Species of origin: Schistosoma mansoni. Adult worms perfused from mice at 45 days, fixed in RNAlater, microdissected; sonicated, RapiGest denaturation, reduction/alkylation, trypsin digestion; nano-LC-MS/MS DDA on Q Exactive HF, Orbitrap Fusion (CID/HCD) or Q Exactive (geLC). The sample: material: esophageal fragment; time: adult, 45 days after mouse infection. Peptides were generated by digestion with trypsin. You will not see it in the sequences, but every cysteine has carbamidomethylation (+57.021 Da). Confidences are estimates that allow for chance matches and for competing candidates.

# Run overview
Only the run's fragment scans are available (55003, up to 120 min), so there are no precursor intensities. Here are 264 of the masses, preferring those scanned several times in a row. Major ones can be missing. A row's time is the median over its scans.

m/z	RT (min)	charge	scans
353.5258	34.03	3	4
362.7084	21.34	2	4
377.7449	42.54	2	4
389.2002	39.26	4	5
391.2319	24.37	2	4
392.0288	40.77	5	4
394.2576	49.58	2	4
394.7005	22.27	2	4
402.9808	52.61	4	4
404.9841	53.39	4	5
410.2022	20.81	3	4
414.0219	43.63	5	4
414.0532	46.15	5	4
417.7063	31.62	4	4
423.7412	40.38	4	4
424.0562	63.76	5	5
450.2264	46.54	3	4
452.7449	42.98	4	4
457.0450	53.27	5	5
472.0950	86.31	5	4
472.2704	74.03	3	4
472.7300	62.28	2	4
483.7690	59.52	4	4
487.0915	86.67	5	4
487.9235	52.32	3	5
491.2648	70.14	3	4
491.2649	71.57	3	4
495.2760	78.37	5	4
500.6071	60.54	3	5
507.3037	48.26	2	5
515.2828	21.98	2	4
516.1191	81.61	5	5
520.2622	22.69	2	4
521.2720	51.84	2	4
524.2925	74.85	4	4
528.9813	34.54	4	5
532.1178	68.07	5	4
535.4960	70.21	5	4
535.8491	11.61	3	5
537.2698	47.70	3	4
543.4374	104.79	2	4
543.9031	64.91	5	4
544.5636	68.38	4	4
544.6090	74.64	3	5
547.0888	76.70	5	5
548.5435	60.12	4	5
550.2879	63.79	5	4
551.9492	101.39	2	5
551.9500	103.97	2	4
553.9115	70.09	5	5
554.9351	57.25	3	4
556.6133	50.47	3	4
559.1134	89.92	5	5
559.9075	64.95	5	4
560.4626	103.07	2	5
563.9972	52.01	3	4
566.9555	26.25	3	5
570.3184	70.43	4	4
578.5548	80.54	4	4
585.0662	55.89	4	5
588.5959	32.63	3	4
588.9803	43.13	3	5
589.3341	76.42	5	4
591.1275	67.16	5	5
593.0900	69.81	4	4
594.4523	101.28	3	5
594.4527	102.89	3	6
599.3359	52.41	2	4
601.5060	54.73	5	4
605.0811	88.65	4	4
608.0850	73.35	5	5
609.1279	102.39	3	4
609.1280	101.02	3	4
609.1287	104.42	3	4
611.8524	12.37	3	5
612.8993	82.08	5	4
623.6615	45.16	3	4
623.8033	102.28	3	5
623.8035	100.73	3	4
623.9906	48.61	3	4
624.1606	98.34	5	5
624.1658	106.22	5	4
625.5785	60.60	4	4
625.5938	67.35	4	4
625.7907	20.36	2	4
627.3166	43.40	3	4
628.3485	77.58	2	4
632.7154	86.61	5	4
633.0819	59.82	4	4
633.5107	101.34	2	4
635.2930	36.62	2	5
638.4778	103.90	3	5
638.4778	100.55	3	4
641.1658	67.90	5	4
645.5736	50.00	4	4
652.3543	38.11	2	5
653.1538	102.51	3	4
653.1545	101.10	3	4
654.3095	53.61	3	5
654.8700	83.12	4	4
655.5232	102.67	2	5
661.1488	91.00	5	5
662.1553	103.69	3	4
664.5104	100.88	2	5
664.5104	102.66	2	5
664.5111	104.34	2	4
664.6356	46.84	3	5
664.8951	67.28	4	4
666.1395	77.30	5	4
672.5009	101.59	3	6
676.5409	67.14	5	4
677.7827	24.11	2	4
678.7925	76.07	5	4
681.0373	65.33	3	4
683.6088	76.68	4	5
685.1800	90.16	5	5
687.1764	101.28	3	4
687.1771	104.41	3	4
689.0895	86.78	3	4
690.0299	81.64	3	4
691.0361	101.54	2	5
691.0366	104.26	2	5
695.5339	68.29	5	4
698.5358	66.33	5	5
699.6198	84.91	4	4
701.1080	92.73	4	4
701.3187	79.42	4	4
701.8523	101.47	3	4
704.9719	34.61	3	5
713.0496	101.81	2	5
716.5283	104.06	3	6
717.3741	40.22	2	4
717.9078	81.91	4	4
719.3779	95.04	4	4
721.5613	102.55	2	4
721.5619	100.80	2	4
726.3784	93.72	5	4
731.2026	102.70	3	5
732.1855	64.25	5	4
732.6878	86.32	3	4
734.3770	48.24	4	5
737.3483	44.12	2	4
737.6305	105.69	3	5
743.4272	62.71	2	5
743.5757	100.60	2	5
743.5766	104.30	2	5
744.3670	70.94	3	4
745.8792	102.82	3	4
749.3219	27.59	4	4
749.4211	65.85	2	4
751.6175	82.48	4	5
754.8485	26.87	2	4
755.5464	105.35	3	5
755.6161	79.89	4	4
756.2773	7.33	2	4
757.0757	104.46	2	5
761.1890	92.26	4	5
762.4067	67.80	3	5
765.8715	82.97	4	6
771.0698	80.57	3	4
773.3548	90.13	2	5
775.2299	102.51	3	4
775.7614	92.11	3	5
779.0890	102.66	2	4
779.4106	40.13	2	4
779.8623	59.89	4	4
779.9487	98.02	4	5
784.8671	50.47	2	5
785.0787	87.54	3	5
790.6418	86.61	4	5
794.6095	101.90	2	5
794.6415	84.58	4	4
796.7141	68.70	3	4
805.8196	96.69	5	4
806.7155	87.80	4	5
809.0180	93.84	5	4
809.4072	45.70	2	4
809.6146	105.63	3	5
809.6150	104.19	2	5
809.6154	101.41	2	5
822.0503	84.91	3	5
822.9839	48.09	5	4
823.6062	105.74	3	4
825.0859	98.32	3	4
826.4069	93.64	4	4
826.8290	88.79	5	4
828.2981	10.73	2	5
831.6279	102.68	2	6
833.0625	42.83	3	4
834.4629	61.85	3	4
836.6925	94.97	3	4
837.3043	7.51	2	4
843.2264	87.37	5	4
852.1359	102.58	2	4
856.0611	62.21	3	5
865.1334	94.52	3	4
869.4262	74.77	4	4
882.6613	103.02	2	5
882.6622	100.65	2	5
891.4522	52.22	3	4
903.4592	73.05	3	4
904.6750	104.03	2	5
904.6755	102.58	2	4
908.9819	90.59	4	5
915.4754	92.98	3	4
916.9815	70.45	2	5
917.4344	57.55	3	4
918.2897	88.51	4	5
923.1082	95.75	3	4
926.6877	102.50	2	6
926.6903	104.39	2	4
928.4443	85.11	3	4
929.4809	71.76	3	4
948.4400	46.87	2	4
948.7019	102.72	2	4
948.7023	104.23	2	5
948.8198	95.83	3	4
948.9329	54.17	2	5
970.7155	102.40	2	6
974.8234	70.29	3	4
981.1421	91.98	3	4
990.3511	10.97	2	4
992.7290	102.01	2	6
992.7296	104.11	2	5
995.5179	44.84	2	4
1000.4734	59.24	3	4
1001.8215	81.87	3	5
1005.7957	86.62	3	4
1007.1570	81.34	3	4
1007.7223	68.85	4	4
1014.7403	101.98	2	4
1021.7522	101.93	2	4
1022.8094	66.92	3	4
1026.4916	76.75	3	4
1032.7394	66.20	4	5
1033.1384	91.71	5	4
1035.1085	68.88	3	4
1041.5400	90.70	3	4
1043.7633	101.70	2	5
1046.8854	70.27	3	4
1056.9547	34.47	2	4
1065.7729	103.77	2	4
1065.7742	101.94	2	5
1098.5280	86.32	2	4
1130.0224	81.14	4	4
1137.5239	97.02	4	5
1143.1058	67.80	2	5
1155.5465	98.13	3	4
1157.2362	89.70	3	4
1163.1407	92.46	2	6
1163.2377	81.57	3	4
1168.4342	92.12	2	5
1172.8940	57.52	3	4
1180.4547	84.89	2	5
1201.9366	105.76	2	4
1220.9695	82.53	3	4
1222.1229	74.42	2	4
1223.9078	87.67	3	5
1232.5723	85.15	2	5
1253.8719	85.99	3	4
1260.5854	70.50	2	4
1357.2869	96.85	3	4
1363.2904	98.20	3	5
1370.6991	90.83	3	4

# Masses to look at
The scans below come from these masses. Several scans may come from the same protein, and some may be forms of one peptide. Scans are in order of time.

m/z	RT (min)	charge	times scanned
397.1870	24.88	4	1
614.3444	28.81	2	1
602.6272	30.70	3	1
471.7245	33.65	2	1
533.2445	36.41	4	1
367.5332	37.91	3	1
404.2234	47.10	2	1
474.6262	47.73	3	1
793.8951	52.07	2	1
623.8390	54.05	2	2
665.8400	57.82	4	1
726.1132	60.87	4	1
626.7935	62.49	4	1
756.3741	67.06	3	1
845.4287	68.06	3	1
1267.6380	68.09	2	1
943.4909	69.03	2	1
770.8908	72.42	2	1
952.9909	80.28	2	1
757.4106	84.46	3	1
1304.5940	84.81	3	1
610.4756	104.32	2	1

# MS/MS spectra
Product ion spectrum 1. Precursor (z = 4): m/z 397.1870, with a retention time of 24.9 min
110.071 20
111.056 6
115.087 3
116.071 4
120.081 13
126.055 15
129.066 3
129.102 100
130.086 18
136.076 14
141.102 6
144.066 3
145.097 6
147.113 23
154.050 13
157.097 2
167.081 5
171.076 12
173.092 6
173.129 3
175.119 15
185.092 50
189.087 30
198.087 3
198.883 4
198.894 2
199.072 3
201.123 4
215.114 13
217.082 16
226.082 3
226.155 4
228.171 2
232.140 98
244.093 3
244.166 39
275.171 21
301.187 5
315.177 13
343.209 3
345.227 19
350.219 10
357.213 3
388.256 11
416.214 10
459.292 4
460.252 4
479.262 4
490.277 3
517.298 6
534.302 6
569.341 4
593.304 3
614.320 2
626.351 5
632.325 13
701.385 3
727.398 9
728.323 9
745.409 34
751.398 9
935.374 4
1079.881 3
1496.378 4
Matches: unassigned

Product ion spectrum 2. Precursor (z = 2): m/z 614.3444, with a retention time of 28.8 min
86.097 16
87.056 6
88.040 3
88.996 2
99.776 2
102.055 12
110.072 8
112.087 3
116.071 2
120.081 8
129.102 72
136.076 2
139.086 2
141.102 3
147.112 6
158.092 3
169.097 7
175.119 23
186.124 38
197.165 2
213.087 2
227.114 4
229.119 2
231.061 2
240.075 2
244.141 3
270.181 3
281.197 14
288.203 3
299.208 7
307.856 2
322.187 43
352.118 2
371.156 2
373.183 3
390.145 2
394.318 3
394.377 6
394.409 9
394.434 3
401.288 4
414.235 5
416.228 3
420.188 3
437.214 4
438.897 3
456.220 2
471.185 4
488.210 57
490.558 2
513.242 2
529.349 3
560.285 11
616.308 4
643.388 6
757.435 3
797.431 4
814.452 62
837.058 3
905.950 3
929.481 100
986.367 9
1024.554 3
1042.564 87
Matches:
- GKLDGNNQLIR [99%]
Protein: Isocitrate dehydrogenase [NADP] (A0A3Q0KRX7)
Peak labels: 175.119 y1, 288.203 y2, 401.288 y3, 529.349 y4, 643.388 y5, 757.435 y6, 814.452 y7, 929.481 y8, 1042.564 y9, 186.124 b2, 299.208 b3, 414.235 b4, 158.092 y1-NH3, 797.431 y7-NH3, 1024.554 y9-H2O, 169.097 b2-NH3, 281.197 b3-H2O, 229.119 LD internal, 86.097 imm(L/I), 87.056 imm(N), 88.040 imm(D), 112.087 imm(R-NH3)

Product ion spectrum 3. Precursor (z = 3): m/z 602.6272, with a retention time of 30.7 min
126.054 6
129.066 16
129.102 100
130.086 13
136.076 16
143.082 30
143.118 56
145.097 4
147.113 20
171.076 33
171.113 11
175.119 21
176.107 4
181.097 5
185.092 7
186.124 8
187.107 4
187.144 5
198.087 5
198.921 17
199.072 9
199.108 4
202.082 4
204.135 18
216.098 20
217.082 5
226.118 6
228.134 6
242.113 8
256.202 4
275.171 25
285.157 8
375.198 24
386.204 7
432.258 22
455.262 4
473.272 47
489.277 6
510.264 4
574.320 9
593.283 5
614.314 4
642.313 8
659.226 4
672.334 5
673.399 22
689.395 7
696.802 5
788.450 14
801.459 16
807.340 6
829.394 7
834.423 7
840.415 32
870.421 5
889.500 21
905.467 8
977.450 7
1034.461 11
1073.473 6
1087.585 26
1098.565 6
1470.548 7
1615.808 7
Matches:
- NTSEFNSHTTLTPTAGK [99%]
Protein: Vacuolar protein sorting-associated protein 33A (A0A5K4FAI0)
Peak labels: 147.113 y1, 204.135 y2, 275.171 y3, 473.272 y5, 574.320 y6, 788.450 y8, 889.500 y9, 614.314 y12^2, 216.098 b2, 129.102 y1-H2O, 130.086 y1-NH3, 186.124 y2-H2O, 187.107 y2-NH3, 455.262 y5-H2O, 228.134 y5-H2O^2, 198.087 b2-H2O, 199.072 b2-NH3

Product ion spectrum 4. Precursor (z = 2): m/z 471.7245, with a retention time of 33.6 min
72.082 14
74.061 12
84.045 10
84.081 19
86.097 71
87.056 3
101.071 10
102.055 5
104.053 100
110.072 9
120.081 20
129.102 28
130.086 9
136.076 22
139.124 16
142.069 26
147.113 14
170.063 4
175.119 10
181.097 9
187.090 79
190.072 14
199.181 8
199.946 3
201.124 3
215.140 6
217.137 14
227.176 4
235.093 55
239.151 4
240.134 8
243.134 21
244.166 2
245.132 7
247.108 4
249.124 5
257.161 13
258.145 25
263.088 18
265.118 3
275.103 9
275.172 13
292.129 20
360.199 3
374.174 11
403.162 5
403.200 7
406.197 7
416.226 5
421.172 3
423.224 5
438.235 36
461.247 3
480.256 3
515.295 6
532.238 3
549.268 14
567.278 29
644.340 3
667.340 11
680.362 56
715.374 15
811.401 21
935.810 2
Matches:
- MMIEYQK [99%]
Protein: Dehydrogenase/reductase SDR family member 1 (A0A5K4F1L1)
Peak labels: 147.113 y1, 275.172 y2, 438.235 y3, 567.278 y4, 680.362 y5, 811.401 y6, 263.088 b2, 129.102 y1-H2O, 130.086 y1-NH3, 257.161 y2-H2O, 258.145 y2-NH3, 549.268 y4-H2O, 235.093 a2, 215.140 IE-CO internal, 217.137 MI-CO internal, 243.134 IE internal, 245.132 MI internal, 292.129 YQ internal, 374.174 MIE internal, 403.162 EYQ-H2O internal, 406.197 IEY internal, 421.172 EYQ internal, 84.045 imm(E-H2O), 84.081 imm(K-NH3), 86.097 imm(L/I), 101.071 imm(Q), 102.055 imm(E), 104.053 imm(M), 136.076 imm(Y)

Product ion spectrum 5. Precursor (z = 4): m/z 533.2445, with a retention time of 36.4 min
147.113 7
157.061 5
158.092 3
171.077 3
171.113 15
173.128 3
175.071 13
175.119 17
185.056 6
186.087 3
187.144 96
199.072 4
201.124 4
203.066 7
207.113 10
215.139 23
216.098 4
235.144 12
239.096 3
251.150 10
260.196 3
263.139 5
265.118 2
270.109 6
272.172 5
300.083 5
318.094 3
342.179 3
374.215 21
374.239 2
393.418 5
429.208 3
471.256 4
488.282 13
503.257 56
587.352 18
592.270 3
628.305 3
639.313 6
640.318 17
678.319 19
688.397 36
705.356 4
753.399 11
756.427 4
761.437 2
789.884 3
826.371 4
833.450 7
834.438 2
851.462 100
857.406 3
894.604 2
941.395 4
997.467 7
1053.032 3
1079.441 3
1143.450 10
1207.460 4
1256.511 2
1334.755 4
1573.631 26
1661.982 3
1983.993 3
Matches:
- GIDSDM[Oxidation]DNIREDLHEAQR [90%]
Protein: Synaptosomal-associated protein (A0A3Q0KRU9)
Peak labels: 175.119 y1, 374.215 y3, 503.257 y4, 640.318 y5, 753.399 y6, 997.467 y8, 171.113 b2, 158.092 y1-NH3, 300.083 DSD-H2O internal, 318.094 DSD internal

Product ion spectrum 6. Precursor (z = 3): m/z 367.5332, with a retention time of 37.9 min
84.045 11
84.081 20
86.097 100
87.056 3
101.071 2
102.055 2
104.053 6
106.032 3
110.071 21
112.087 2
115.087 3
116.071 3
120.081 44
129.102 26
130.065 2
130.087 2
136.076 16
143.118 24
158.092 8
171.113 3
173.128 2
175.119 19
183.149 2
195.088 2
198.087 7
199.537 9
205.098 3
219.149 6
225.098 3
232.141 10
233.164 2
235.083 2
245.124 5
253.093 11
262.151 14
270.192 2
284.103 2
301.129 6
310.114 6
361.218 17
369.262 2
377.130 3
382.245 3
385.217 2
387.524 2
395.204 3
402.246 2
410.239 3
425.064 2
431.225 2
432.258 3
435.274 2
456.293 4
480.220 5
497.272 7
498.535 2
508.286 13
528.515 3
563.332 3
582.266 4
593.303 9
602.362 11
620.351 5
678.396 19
Matches:
- GLDHGIFVSR [99%]
Protein: Cell polarity protein (A0A3Q0KJY9)
Peak labels: 175.119 y1, 262.151 y2, 361.218 y3, 508.286 y4, 678.396 y6, 171.113 b2, 480.220 b5, 593.303 b6, 158.092 y1-NH3, 245.124 y2-NH3, 143.118 a2, 195.088 HG internal, 225.098 DH-CO internal, 253.093 DH internal, 310.114 DHG internal, 86.097 imm(L/I), 110.071 imm(H), 112.087 imm(R-NH3), 120.081 imm(F)

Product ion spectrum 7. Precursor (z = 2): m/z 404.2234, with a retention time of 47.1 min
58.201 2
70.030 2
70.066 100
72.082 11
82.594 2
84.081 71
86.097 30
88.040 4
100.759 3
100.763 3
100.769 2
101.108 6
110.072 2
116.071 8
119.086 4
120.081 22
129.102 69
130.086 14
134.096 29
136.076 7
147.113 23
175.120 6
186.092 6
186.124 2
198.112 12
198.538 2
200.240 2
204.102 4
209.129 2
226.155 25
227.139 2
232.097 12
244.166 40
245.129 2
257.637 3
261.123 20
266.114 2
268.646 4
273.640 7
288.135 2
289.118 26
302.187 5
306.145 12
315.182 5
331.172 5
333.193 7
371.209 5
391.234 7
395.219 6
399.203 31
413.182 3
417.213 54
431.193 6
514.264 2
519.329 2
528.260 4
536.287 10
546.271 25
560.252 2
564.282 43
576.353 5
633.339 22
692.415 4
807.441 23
Matches:
- SGSKGFPK [95%]
Protein: Cell polarity protein (A0A3Q0KJY9)
Peak labels: 147.113 y1, 244.166 y2, 391.234 y3, 576.353 y5, 232.097 b3, 417.213 b5, 564.282 b6, 331.172 b7^2, 129.102 y1-H2O, 130.086 y1-NH3, 226.155 y2-H2O, 227.139 y2-NH3, 399.203 b5-H2O, 546.271 b6-H2O, 273.640 b6-H2O^2, 204.102 a3, 536.287 a6, 395.219 precursor-H2O^2, 807.441 precursor, 186.124 KG internal, 245.129 FP internal, 333.193 KGF internal, 70.066 imm(P), 84.081 imm(K-NH3), 101.108 imm(K), 120.081 imm(F)

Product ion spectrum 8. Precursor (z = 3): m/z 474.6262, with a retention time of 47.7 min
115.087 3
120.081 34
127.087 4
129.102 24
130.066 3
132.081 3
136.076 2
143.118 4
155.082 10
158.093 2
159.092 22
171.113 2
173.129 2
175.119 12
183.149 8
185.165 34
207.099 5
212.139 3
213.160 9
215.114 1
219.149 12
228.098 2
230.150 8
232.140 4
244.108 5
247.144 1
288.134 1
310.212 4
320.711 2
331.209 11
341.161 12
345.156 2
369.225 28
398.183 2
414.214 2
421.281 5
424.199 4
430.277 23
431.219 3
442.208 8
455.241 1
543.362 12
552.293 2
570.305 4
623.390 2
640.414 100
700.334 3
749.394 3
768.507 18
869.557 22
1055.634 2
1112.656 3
Matches:
- LVPGWTKPIVVGR [99%]
Protein: Isocitrate dehydrogenase [NADP] (A0A3Q0KRX7)
Peak labels: 175.119 y1, 232.140 y2, 331.209 y3, 430.277 y4, 543.362 y5, 640.414 y6, 320.711 y6^2, 768.507 y7, 869.557 y8, 1055.634 y9, 1112.656 y10, 213.160 b2, 310.212 b3, 158.093 y1-NH3, 215.114 y2-NH3, 623.390 y6-NH3, 185.165 a2, 127.087 PG-CO internal, 155.082 PG internal, 212.139 TK-H2O internal, 230.150 TK internal, 244.108 GW internal, 288.134 WT internal, 341.161 PGW internal, 345.156 GWT internal, 442.208 PGWT internal, 570.305 PGWTK internal, 159.092 imm(W)

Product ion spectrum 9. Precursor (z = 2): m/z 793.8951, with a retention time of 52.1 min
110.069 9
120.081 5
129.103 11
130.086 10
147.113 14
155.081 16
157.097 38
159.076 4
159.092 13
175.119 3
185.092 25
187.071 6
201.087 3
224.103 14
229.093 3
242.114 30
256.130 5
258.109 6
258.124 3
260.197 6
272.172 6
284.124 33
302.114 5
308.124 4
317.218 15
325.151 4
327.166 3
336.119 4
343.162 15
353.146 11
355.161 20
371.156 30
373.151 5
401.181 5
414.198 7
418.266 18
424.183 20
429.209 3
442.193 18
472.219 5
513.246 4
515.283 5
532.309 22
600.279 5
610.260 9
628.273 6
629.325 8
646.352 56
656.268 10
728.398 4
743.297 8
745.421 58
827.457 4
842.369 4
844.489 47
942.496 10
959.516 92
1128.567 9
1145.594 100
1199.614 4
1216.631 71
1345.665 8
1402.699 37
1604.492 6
Matches:
- SPGEAWDVVNNTGLK [99%]
Protein: Dehydrogenase/reductase SDR family member 1 (A0A5K4F1L1)
Peak labels: 147.113 y1, 260.197 y2, 317.218 y3, 418.266 y4, 532.309 y5, 646.352 y6, 745.421 y7, 844.489 y8, 959.516 y9, 1145.594 y10, 1216.631 y11, 1345.665 y12, 1402.699 y13, 185.092 b2, 242.114 b3, 371.156 b4, 442.193 b5, 628.273 b6, 743.297 b7, 842.369 b8, 129.103 y1-H2O, 130.086 y1-NH3, 515.283 y5-NH3, 629.325 y6-NH3, 728.398 y7-NH3, 827.457 y8-NH3, 942.496 y9-NH3, 1128.567 y10-NH3, 1199.614 y11-NH3, 224.103 b3-H2O, 353.146 b4-H2O, 424.183 b5-H2O, 610.260 b6-H2O, 157.097 a2, 343.162 a4, 414.198 a5, 600.279 a6, 155.081 PG internal, 159.076 TG internal, 187.071 GE internal, 201.087 EA internal, 229.093 NN internal, 258.109 GEA internal, 258.124 AW internal, 284.124 PGE internal, 302.114 WD internal, 355.161 PGEA internal, 373.151 AWD internal, 401.181 WDV internal, 429.209 VNNT internal, 472.219 AWDV internal, 656.268 PGEAWD internal, 159.092 imm(W)

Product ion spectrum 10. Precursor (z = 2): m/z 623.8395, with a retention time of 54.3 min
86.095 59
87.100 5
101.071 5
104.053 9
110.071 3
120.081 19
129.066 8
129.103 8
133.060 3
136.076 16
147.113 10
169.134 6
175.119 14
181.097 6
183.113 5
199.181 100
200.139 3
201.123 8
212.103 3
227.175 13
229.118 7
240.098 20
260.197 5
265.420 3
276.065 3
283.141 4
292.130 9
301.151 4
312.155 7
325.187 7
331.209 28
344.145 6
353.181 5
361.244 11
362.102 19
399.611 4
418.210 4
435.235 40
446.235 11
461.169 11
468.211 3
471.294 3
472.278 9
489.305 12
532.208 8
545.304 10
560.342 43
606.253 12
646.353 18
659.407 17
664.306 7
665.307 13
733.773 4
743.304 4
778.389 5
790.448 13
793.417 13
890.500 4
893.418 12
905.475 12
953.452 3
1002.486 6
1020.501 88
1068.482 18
Matches:
- LIDDMVAQTLK [99%]
Protein: Isocitrate dehydrogenase [NADP] (A0A3Q0KRX7)
Peak labels: 147.113 y1, 260.197 y2, 361.244 y3, 489.305 y4, 560.342 y5, 659.407 y6, 790.448 y7, 905.475 y8, 1020.501 y9, 227.175 b2, 129.103 y1-H2O, 471.294 y4-H2O, 472.278 y4-NH3, 1002.486 y9-H2O, 199.181 a2, 201.123 ID-CO internal, 229.118 ID internal, 283.141 AQT-H2O internal, 301.151 AQT internal, 344.145 IDD internal, 362.102 DDM internal, 461.169 DDMV internal, 86.095 imm(L/I), 101.071 imm(Q), 104.053 imm(M)

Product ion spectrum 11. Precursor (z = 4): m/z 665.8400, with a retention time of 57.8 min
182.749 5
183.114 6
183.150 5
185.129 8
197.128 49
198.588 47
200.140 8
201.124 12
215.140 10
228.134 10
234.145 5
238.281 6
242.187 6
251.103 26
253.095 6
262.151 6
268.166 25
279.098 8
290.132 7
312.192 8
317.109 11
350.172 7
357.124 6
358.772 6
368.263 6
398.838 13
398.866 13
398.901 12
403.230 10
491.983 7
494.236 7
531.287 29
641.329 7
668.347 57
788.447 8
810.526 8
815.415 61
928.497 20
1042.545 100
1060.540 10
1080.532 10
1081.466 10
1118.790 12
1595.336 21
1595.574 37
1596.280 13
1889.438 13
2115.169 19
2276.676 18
Matches:
- AIPVAVDHSNEDEIKNLFHQIDR [90%]
Protein: Dehydrogenase/reductase SDR family member 1 (A0A5K4F1L1)
Peak labels: 403.230 y3, 531.287 y4, 668.347 y5, 815.415 y6, 928.497 y7, 1042.545 y8, 185.129 b2, 268.166 PVA internal, 494.236 HQID internal

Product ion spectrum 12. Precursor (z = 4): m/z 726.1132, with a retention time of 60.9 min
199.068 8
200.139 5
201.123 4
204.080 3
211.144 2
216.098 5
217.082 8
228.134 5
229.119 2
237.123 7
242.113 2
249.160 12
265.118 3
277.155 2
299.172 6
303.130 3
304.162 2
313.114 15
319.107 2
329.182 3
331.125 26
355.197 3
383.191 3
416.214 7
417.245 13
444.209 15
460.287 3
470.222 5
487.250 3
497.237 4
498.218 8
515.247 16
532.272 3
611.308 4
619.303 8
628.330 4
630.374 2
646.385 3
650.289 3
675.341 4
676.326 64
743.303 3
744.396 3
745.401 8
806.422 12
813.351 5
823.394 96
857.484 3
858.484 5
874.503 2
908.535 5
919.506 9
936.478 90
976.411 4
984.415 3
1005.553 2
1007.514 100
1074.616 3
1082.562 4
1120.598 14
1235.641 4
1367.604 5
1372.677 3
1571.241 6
Matches:
- SPGEAWDVVNNTGLKNHYICSVLATR [90%]
Protein: Dehydrogenase/reductase SDR family member 1 (A0A5K4F1L1)
Peak labels: 460.287 y4, 646.385 y6, 806.422 y7, 919.506 y8, 1082.562 y9, 242.113 b3, 743.303 b7

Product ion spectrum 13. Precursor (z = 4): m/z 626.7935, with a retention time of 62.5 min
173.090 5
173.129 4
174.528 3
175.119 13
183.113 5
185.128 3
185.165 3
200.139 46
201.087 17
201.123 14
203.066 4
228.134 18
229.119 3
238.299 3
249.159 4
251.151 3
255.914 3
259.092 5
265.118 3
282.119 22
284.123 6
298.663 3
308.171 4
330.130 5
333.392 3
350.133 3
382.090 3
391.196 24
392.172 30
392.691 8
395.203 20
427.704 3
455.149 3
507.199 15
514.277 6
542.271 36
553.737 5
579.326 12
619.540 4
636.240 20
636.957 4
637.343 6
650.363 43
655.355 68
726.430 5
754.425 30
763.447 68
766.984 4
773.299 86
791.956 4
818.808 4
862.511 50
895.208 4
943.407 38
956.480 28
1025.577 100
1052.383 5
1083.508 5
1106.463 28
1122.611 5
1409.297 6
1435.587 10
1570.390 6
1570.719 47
Matches:
- SGHIFLVSDLAEEYGIHEDCGR [99%]
Protein: Dehydrogenase/reductase SDR family member 1 (A0A5K4F1L1)
Peak labels: 175.119 y1, 392.172 y3, 507.199 y4, 636.240 y5, 773.299 y6, 943.407 y8, 1106.463 y9, 553.737 y9^2, 1435.587 y12, 282.119 b3, 395.203 b4, 542.271 b5, 655.355 b6, 754.425 b7, 956.480 b9, 637.343 b6-H2O, 514.277 a5, 726.430 a7, 185.128 LA internal, 201.087 AE internal, 201.123 DL-CO internal, 203.066 SD internal, 229.119 DL internal, 251.151 HI internal, 259.092 EE internal, 308.171 GHI internal, 330.130 AEE internal, 350.133 EYG internal

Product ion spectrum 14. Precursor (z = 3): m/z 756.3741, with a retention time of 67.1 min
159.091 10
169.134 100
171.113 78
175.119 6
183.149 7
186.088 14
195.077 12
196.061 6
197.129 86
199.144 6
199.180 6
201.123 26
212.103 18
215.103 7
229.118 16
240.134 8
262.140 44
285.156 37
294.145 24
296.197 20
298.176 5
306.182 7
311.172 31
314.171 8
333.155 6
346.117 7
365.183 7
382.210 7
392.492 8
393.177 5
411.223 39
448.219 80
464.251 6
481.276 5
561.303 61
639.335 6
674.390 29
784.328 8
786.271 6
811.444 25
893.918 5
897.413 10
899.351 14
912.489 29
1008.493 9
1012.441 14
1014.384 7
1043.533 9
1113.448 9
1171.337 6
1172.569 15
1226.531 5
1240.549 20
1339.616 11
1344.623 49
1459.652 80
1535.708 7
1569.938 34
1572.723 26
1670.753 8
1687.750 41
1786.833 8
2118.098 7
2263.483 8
Matches:
- VANPVVDLDGDEMTHIIWDK [99%]
Protein: Isocitrate dehydrogenase [NADP] (A0A3Q0KRX7)
Peak labels: 262.140 y2, 448.219 y3, 561.303 y4, 674.390 y5, 811.444 y6, 912.489 y7, 1043.533 y8, 1172.569 y9, 1344.623 y11, 1459.652 y12, 1572.723 y13, 1687.750 y14, 1786.833 y15, 893.918 y15^2, 171.113 b2, 285.156 b3, 382.210 b4, 481.276 b5, 365.183 b4-NH3, 464.251 b5-NH3, 169.134 PV-CO internal, 186.088 AN internal, 197.129 PV internal, 199.144 VV internal, 201.123 DL-CO internal, 212.103 NP internal, 215.103 VD internal, 229.118 DL internal, 296.197 PVV internal, 311.172 NPV internal, 314.171 VVD internal, 411.223 PVVD internal, 639.335 PVVDLD internal, 159.091 imm(W)

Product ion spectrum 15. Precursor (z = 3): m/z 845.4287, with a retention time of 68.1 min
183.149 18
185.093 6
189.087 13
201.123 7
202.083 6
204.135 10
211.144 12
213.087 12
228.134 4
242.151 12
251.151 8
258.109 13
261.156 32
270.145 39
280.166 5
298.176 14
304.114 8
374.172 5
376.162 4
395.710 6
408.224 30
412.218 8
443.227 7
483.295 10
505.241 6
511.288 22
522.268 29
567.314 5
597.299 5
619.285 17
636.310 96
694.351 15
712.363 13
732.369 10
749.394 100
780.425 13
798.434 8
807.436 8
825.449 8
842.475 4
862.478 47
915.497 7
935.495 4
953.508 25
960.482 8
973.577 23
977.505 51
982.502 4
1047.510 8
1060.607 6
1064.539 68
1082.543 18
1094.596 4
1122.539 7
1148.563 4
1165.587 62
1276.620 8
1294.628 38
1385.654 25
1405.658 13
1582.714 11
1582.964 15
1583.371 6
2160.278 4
Matches:
- TSVPLSGGVGGSLQETSDIINNFGGK [99%]
Protein: Dehydrogenase/reductase SDR family member 1 (A0A5K4F1L1)
Peak labels: 204.135 y2, 261.156 y3, 408.224 y4, 522.268 y5, 636.310 y6, 749.394 y7, 862.478 y8, 977.505 y9, 1064.539 y10, 1165.587 y11, 1294.628 y12, 189.087 b2, 798.434 b9, 505.241 y5-NH3, 619.285 y6-NH3, 732.369 y7-NH3, 960.482 y9-NH3, 1047.510 y10-NH3, 1148.563 y11-NH3, 1276.620 y12-H2O, 1405.658 y13-NH3, 270.145 b3-H2O, 567.314 b6-H2O, 780.425 b9-H2O, 183.149 PL-CO internal, 201.123 LS internal, 202.083 SGG internal, 211.144 PL internal, 228.134 IN internal, 242.151 LQ internal, 258.109 QE internal, 280.166 PLS-H2O internal, 298.176 PLS internal, 304.114 TSD internal, 376.162 NNF internal, 412.218 PLSGG internal, 511.288 PLSGGV internal

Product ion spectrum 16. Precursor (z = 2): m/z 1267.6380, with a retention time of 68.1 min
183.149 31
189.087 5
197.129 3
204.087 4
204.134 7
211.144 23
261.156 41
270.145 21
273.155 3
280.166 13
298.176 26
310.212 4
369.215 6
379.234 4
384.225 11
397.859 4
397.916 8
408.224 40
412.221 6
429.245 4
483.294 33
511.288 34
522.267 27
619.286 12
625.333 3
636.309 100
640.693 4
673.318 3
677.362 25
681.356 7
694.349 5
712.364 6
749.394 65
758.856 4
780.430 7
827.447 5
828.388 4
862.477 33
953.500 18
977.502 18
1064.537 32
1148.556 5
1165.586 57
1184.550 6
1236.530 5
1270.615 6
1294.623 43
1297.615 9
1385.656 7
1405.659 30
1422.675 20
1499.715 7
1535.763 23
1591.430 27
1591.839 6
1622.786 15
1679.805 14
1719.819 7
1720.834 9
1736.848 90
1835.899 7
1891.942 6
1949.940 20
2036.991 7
The same neutral mass as scan 15, at another charge and at about the same time. The peaks in common include that scan's y5, y6, y7, y8, y9, y10, y11 and y12.
Matches:
- TSVPLSGGVGGSLQETSDIINNFGGK [99%]
Protein: Dehydrogenase/reductase SDR family member 1 (A0A5K4F1L1)
Peak labels: 204.134 y2, 261.156 y3, 408.224 y4, 522.267 y5, 636.309 y6, 749.394 y7, 862.477 y8, 977.502 y9, 1064.537 y10, 1165.586 y11, 1294.623 y12, 1422.675 y13, 1535.763 y14, 1622.786 y15, 1679.805 y16, 1736.848 y17, 1835.899 y18, 1949.940 y20, 2036.991 y21, 189.087 b2, 619.286 y6-NH3, 1148.556 y11-NH3, 1405.659 y13-NH3, 1719.819 y17-NH3, 270.145 b3-H2O, 681.356 b8-H2O, 780.430 b9-H2O, 183.149 PL-CO internal, 197.129 VP internal, 211.144 PL internal, 280.166 PLS-H2O internal, 298.176 PLS internal, 310.212 VPL internal, 412.221 PLSGG internal, 511.288 PLSGGV internal, 1720.834 y17-NH3 isotope

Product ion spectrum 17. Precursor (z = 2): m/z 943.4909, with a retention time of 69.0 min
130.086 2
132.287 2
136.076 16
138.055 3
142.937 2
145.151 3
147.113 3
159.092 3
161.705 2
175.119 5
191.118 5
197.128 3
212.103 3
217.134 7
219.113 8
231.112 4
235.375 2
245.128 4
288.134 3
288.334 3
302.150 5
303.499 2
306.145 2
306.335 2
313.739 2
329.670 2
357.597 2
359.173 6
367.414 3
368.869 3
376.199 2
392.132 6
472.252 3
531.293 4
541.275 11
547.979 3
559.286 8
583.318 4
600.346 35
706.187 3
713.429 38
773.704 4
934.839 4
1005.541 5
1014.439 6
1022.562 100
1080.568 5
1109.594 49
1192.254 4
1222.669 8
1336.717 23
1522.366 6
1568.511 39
Matches:
- FASPFGGLSPPDIPLQSR [99%]
Protein: Cell polarity protein (A0A3Q0KJY9)
Peak labels: 175.119 y1, 600.346 y5, 713.429 y6, 1022.562 y9, 1109.594 y10, 1222.669 y11, 1336.717 y13, 219.113 b2, 306.145 b3, 245.128 y2-NH3, 583.318 y5-NH3, 1005.541 y9-NH3, 288.134 b3-H2O, 191.118 a2, 302.150 PFG internal, 359.173 PFGG internal, 472.252 PFGGL internal, 559.286 PFGGLS internal

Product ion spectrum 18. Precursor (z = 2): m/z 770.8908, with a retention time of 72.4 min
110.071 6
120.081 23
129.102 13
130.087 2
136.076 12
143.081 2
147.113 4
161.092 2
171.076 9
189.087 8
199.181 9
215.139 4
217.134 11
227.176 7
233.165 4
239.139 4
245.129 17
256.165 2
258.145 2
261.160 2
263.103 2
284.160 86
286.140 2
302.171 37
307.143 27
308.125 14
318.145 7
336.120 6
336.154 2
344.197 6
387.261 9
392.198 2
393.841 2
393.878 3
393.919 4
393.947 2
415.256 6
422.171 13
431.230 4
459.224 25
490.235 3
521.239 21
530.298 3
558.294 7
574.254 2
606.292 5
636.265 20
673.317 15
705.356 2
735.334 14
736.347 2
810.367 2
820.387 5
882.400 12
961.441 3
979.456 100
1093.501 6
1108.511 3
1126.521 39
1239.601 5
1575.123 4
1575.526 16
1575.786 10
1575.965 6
Matches:
- STLIFPFVDVDCK [99%]
Protein: Isocitrate dehydrogenase [NADP] (A0A3Q0KRX7)
Peak labels: 147.113 y1, 307.143 y2, 422.171 y3, 521.239 y4, 636.265 y5, 735.334 y6, 882.400 y7, 979.456 y8, 490.235 y8^2, 1126.521 y9, 1239.601 y10, 189.087 b2, 302.171 b3, 415.256 b4, 129.102 y1-H2O, 130.087 y1-NH3, 961.441 y8-H2O, 1108.511 y9-H2O, 171.076 b2-H2O, 284.160 b3-H2O, 161.092 a2, 387.261 a4, 199.181 LI-CO internal, 215.139 TL internal, 217.134 FP-CO internal, 227.176 LI internal, 233.165 IF-CO internal, 245.129 FP internal, 261.160 IF internal, 344.197 PFV internal, 392.198 FPF internal, 459.224 PFVD internal, 558.294 PFVDV internal, 673.317 PFVDVD internal, 120.081 imm(F)

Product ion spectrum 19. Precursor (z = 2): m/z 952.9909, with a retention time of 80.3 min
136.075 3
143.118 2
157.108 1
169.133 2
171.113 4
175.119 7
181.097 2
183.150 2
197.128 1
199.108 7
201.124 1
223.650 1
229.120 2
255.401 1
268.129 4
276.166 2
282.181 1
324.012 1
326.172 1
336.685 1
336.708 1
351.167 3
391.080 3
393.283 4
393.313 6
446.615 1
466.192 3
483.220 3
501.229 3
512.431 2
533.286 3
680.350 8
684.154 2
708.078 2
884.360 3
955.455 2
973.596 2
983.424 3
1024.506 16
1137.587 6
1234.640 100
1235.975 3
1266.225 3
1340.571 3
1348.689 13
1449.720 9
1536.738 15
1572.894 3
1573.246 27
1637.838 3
Matches:
- GLPTSTNPIACIFAWTR [99%]
Protein: Isocitrate dehydrogenase [NADP] (A0A3Q0KRX7)
Peak labels: 175.119 y1, 276.166 y2, 533.286 y4, 680.350 y5, 1024.506 y8, 1137.587 y9, 1234.640 y10, 1348.689 y11, 1449.720 y12, 1536.738 y13, 1637.838 y14, 171.113 b2, 157.108 y1-H2O, 143.118 a2, 181.097 PT-H2O internal, 199.108 PT internal, 282.181 PIA internal, 501.229 PTSTN internal

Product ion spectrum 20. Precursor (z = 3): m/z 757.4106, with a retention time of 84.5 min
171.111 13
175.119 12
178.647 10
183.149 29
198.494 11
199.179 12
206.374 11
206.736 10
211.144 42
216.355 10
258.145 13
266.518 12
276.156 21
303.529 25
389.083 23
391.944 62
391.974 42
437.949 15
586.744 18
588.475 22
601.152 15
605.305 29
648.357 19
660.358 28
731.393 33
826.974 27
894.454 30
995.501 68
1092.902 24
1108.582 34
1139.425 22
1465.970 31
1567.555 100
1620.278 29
Matches:
- AVDPLTPLLNQLTYAGLVDEK [90%]
Protein: Vacuolar protein sorting-associated protein 33A (A0A5K4FAI0)
Peak labels: 276.156 y2, 660.358 y6, 731.393 y7, 894.454 y8, 995.501 y9, 1108.582 y10, 171.111 b2, 258.145 a3

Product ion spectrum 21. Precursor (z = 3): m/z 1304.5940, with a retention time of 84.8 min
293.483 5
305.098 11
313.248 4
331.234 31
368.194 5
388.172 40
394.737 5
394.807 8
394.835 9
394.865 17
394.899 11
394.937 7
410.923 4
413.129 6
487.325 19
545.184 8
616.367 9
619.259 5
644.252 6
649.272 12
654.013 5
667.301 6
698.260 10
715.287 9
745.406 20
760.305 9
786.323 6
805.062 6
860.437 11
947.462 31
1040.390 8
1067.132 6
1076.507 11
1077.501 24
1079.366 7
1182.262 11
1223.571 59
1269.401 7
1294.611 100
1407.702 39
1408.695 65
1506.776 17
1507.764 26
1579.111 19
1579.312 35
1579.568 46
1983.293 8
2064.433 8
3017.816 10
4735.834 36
Matches: unassigned

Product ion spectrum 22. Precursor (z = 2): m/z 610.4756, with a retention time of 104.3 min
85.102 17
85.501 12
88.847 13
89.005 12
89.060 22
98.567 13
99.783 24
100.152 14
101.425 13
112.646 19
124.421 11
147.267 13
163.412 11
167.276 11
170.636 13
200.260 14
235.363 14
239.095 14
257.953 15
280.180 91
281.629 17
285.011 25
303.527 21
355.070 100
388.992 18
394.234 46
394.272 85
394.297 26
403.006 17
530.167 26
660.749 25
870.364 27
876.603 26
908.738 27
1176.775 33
Matches: unknown

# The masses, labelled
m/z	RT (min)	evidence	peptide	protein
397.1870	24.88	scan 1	unassigned	-
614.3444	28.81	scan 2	GKLDGNNQLIR	Isocitrate dehydrogenase [NADP] (A0A3Q0KRX7)
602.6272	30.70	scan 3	NTSEFNSHTTLTPTAGK	Vacuolar protein sorting-associated protein 33A (A0A5K4FAI0)
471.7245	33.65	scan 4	MMIEYQK	Dehydrogenase/reductase SDR family member 1 (A0A5K4F1L1)
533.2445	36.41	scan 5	GIDSDM[Oxidation]DNIREDLHEAQR	Synaptosomal-associated protein (A0A3Q0KRU9)
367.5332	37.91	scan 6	GLDHGIFVSR	Cell polarity protein (A0A3Q0KJY9)
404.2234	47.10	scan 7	SGSKGFPK	Cell polarity protein (A0A3Q0KJY9)
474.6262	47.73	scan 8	LVPGWTKPIVVGR	Isocitrate dehydrogenase [NADP] (A0A3Q0KRX7)
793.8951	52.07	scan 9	SPGEAWDVVNNTGLK	Dehydrogenase/reductase SDR family member 1 (A0A5K4F1L1)
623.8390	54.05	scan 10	LIDDMVAQTLK	Isocitrate dehydrogenase [NADP] (A0A3Q0KRX7)
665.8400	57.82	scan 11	AIPVAVDHSNEDEIKNLFHQIDR	Dehydrogenase/reductase SDR family member 1 (A0A5K4F1L1)
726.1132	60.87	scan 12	SPGEAWDVVNNTGLKNHYICSVLATR	Dehydrogenase/reductase SDR family member 1 (A0A5K4F1L1)
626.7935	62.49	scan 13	SGHIFLVSDLAEEYGIHEDCGR	Dehydrogenase/reductase SDR family member 1 (A0A5K4F1L1)
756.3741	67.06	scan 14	VANPVVDLDGDEMTHIIWDK	Isocitrate dehydrogenase [NADP] (A0A3Q0KRX7)
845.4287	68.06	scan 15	TSVPLSGGVGGSLQETSDIINNFGGK	Dehydrogenase/reductase SDR family member 1 (A0A5K4F1L1)
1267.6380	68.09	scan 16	TSVPLSGGVGGSLQETSDIINNFGGK	Dehydrogenase/reductase SDR family member 1 (A0A5K4F1L1)
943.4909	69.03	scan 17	FASPFGGLSPPDIPLQSR	Cell polarity protein (A0A3Q0KJY9)
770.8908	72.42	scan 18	STLIFPFVDVDCK	Isocitrate dehydrogenase [NADP] (A0A3Q0KRX7)
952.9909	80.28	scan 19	GLPTSTNPIACIFAWTR	Isocitrate dehydrogenase [NADP] (A0A3Q0KRX7)
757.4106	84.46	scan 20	AVDPLTPLLNQLTYAGLVDEK	Vacuolar protein sorting-associated protein 33A (A0A5K4FAI0)
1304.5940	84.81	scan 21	unassigned	-
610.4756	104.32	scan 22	unassigned	-

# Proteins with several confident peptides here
- Scans 2, 8, 10, 14, 18 and 19: 6 peptides of Isocitrate dehydrogenase [NADP] (A0A3Q0KRX7). These scans cover residues 30-49, 52-64, 144-156, 273-283, 345-361 and 367-377 of its 434 residues.
- Scans 3 and 20: 2 peptides of Vacuolar protein sorting-associated protein 33A (A0A5K4FAI0). These scans cover residues 245-265 and 607-623 of its 742 residues.
- Scans 4, 9, 11, 12, 13, 15 and 16: 6 peptides of Dehydrogenase/reductase SDR family member 1 (A0A5K4F1L1). These scans cover residues 39-87, 122-154 and 264-285 of its 326 residues.
- Scans 6, 7 and 17: 3 peptides of Cell polarity protein (A0A3Q0KJY9). These scans cover residues 596-603, 881-898 and 946-955 of its 1481 residues.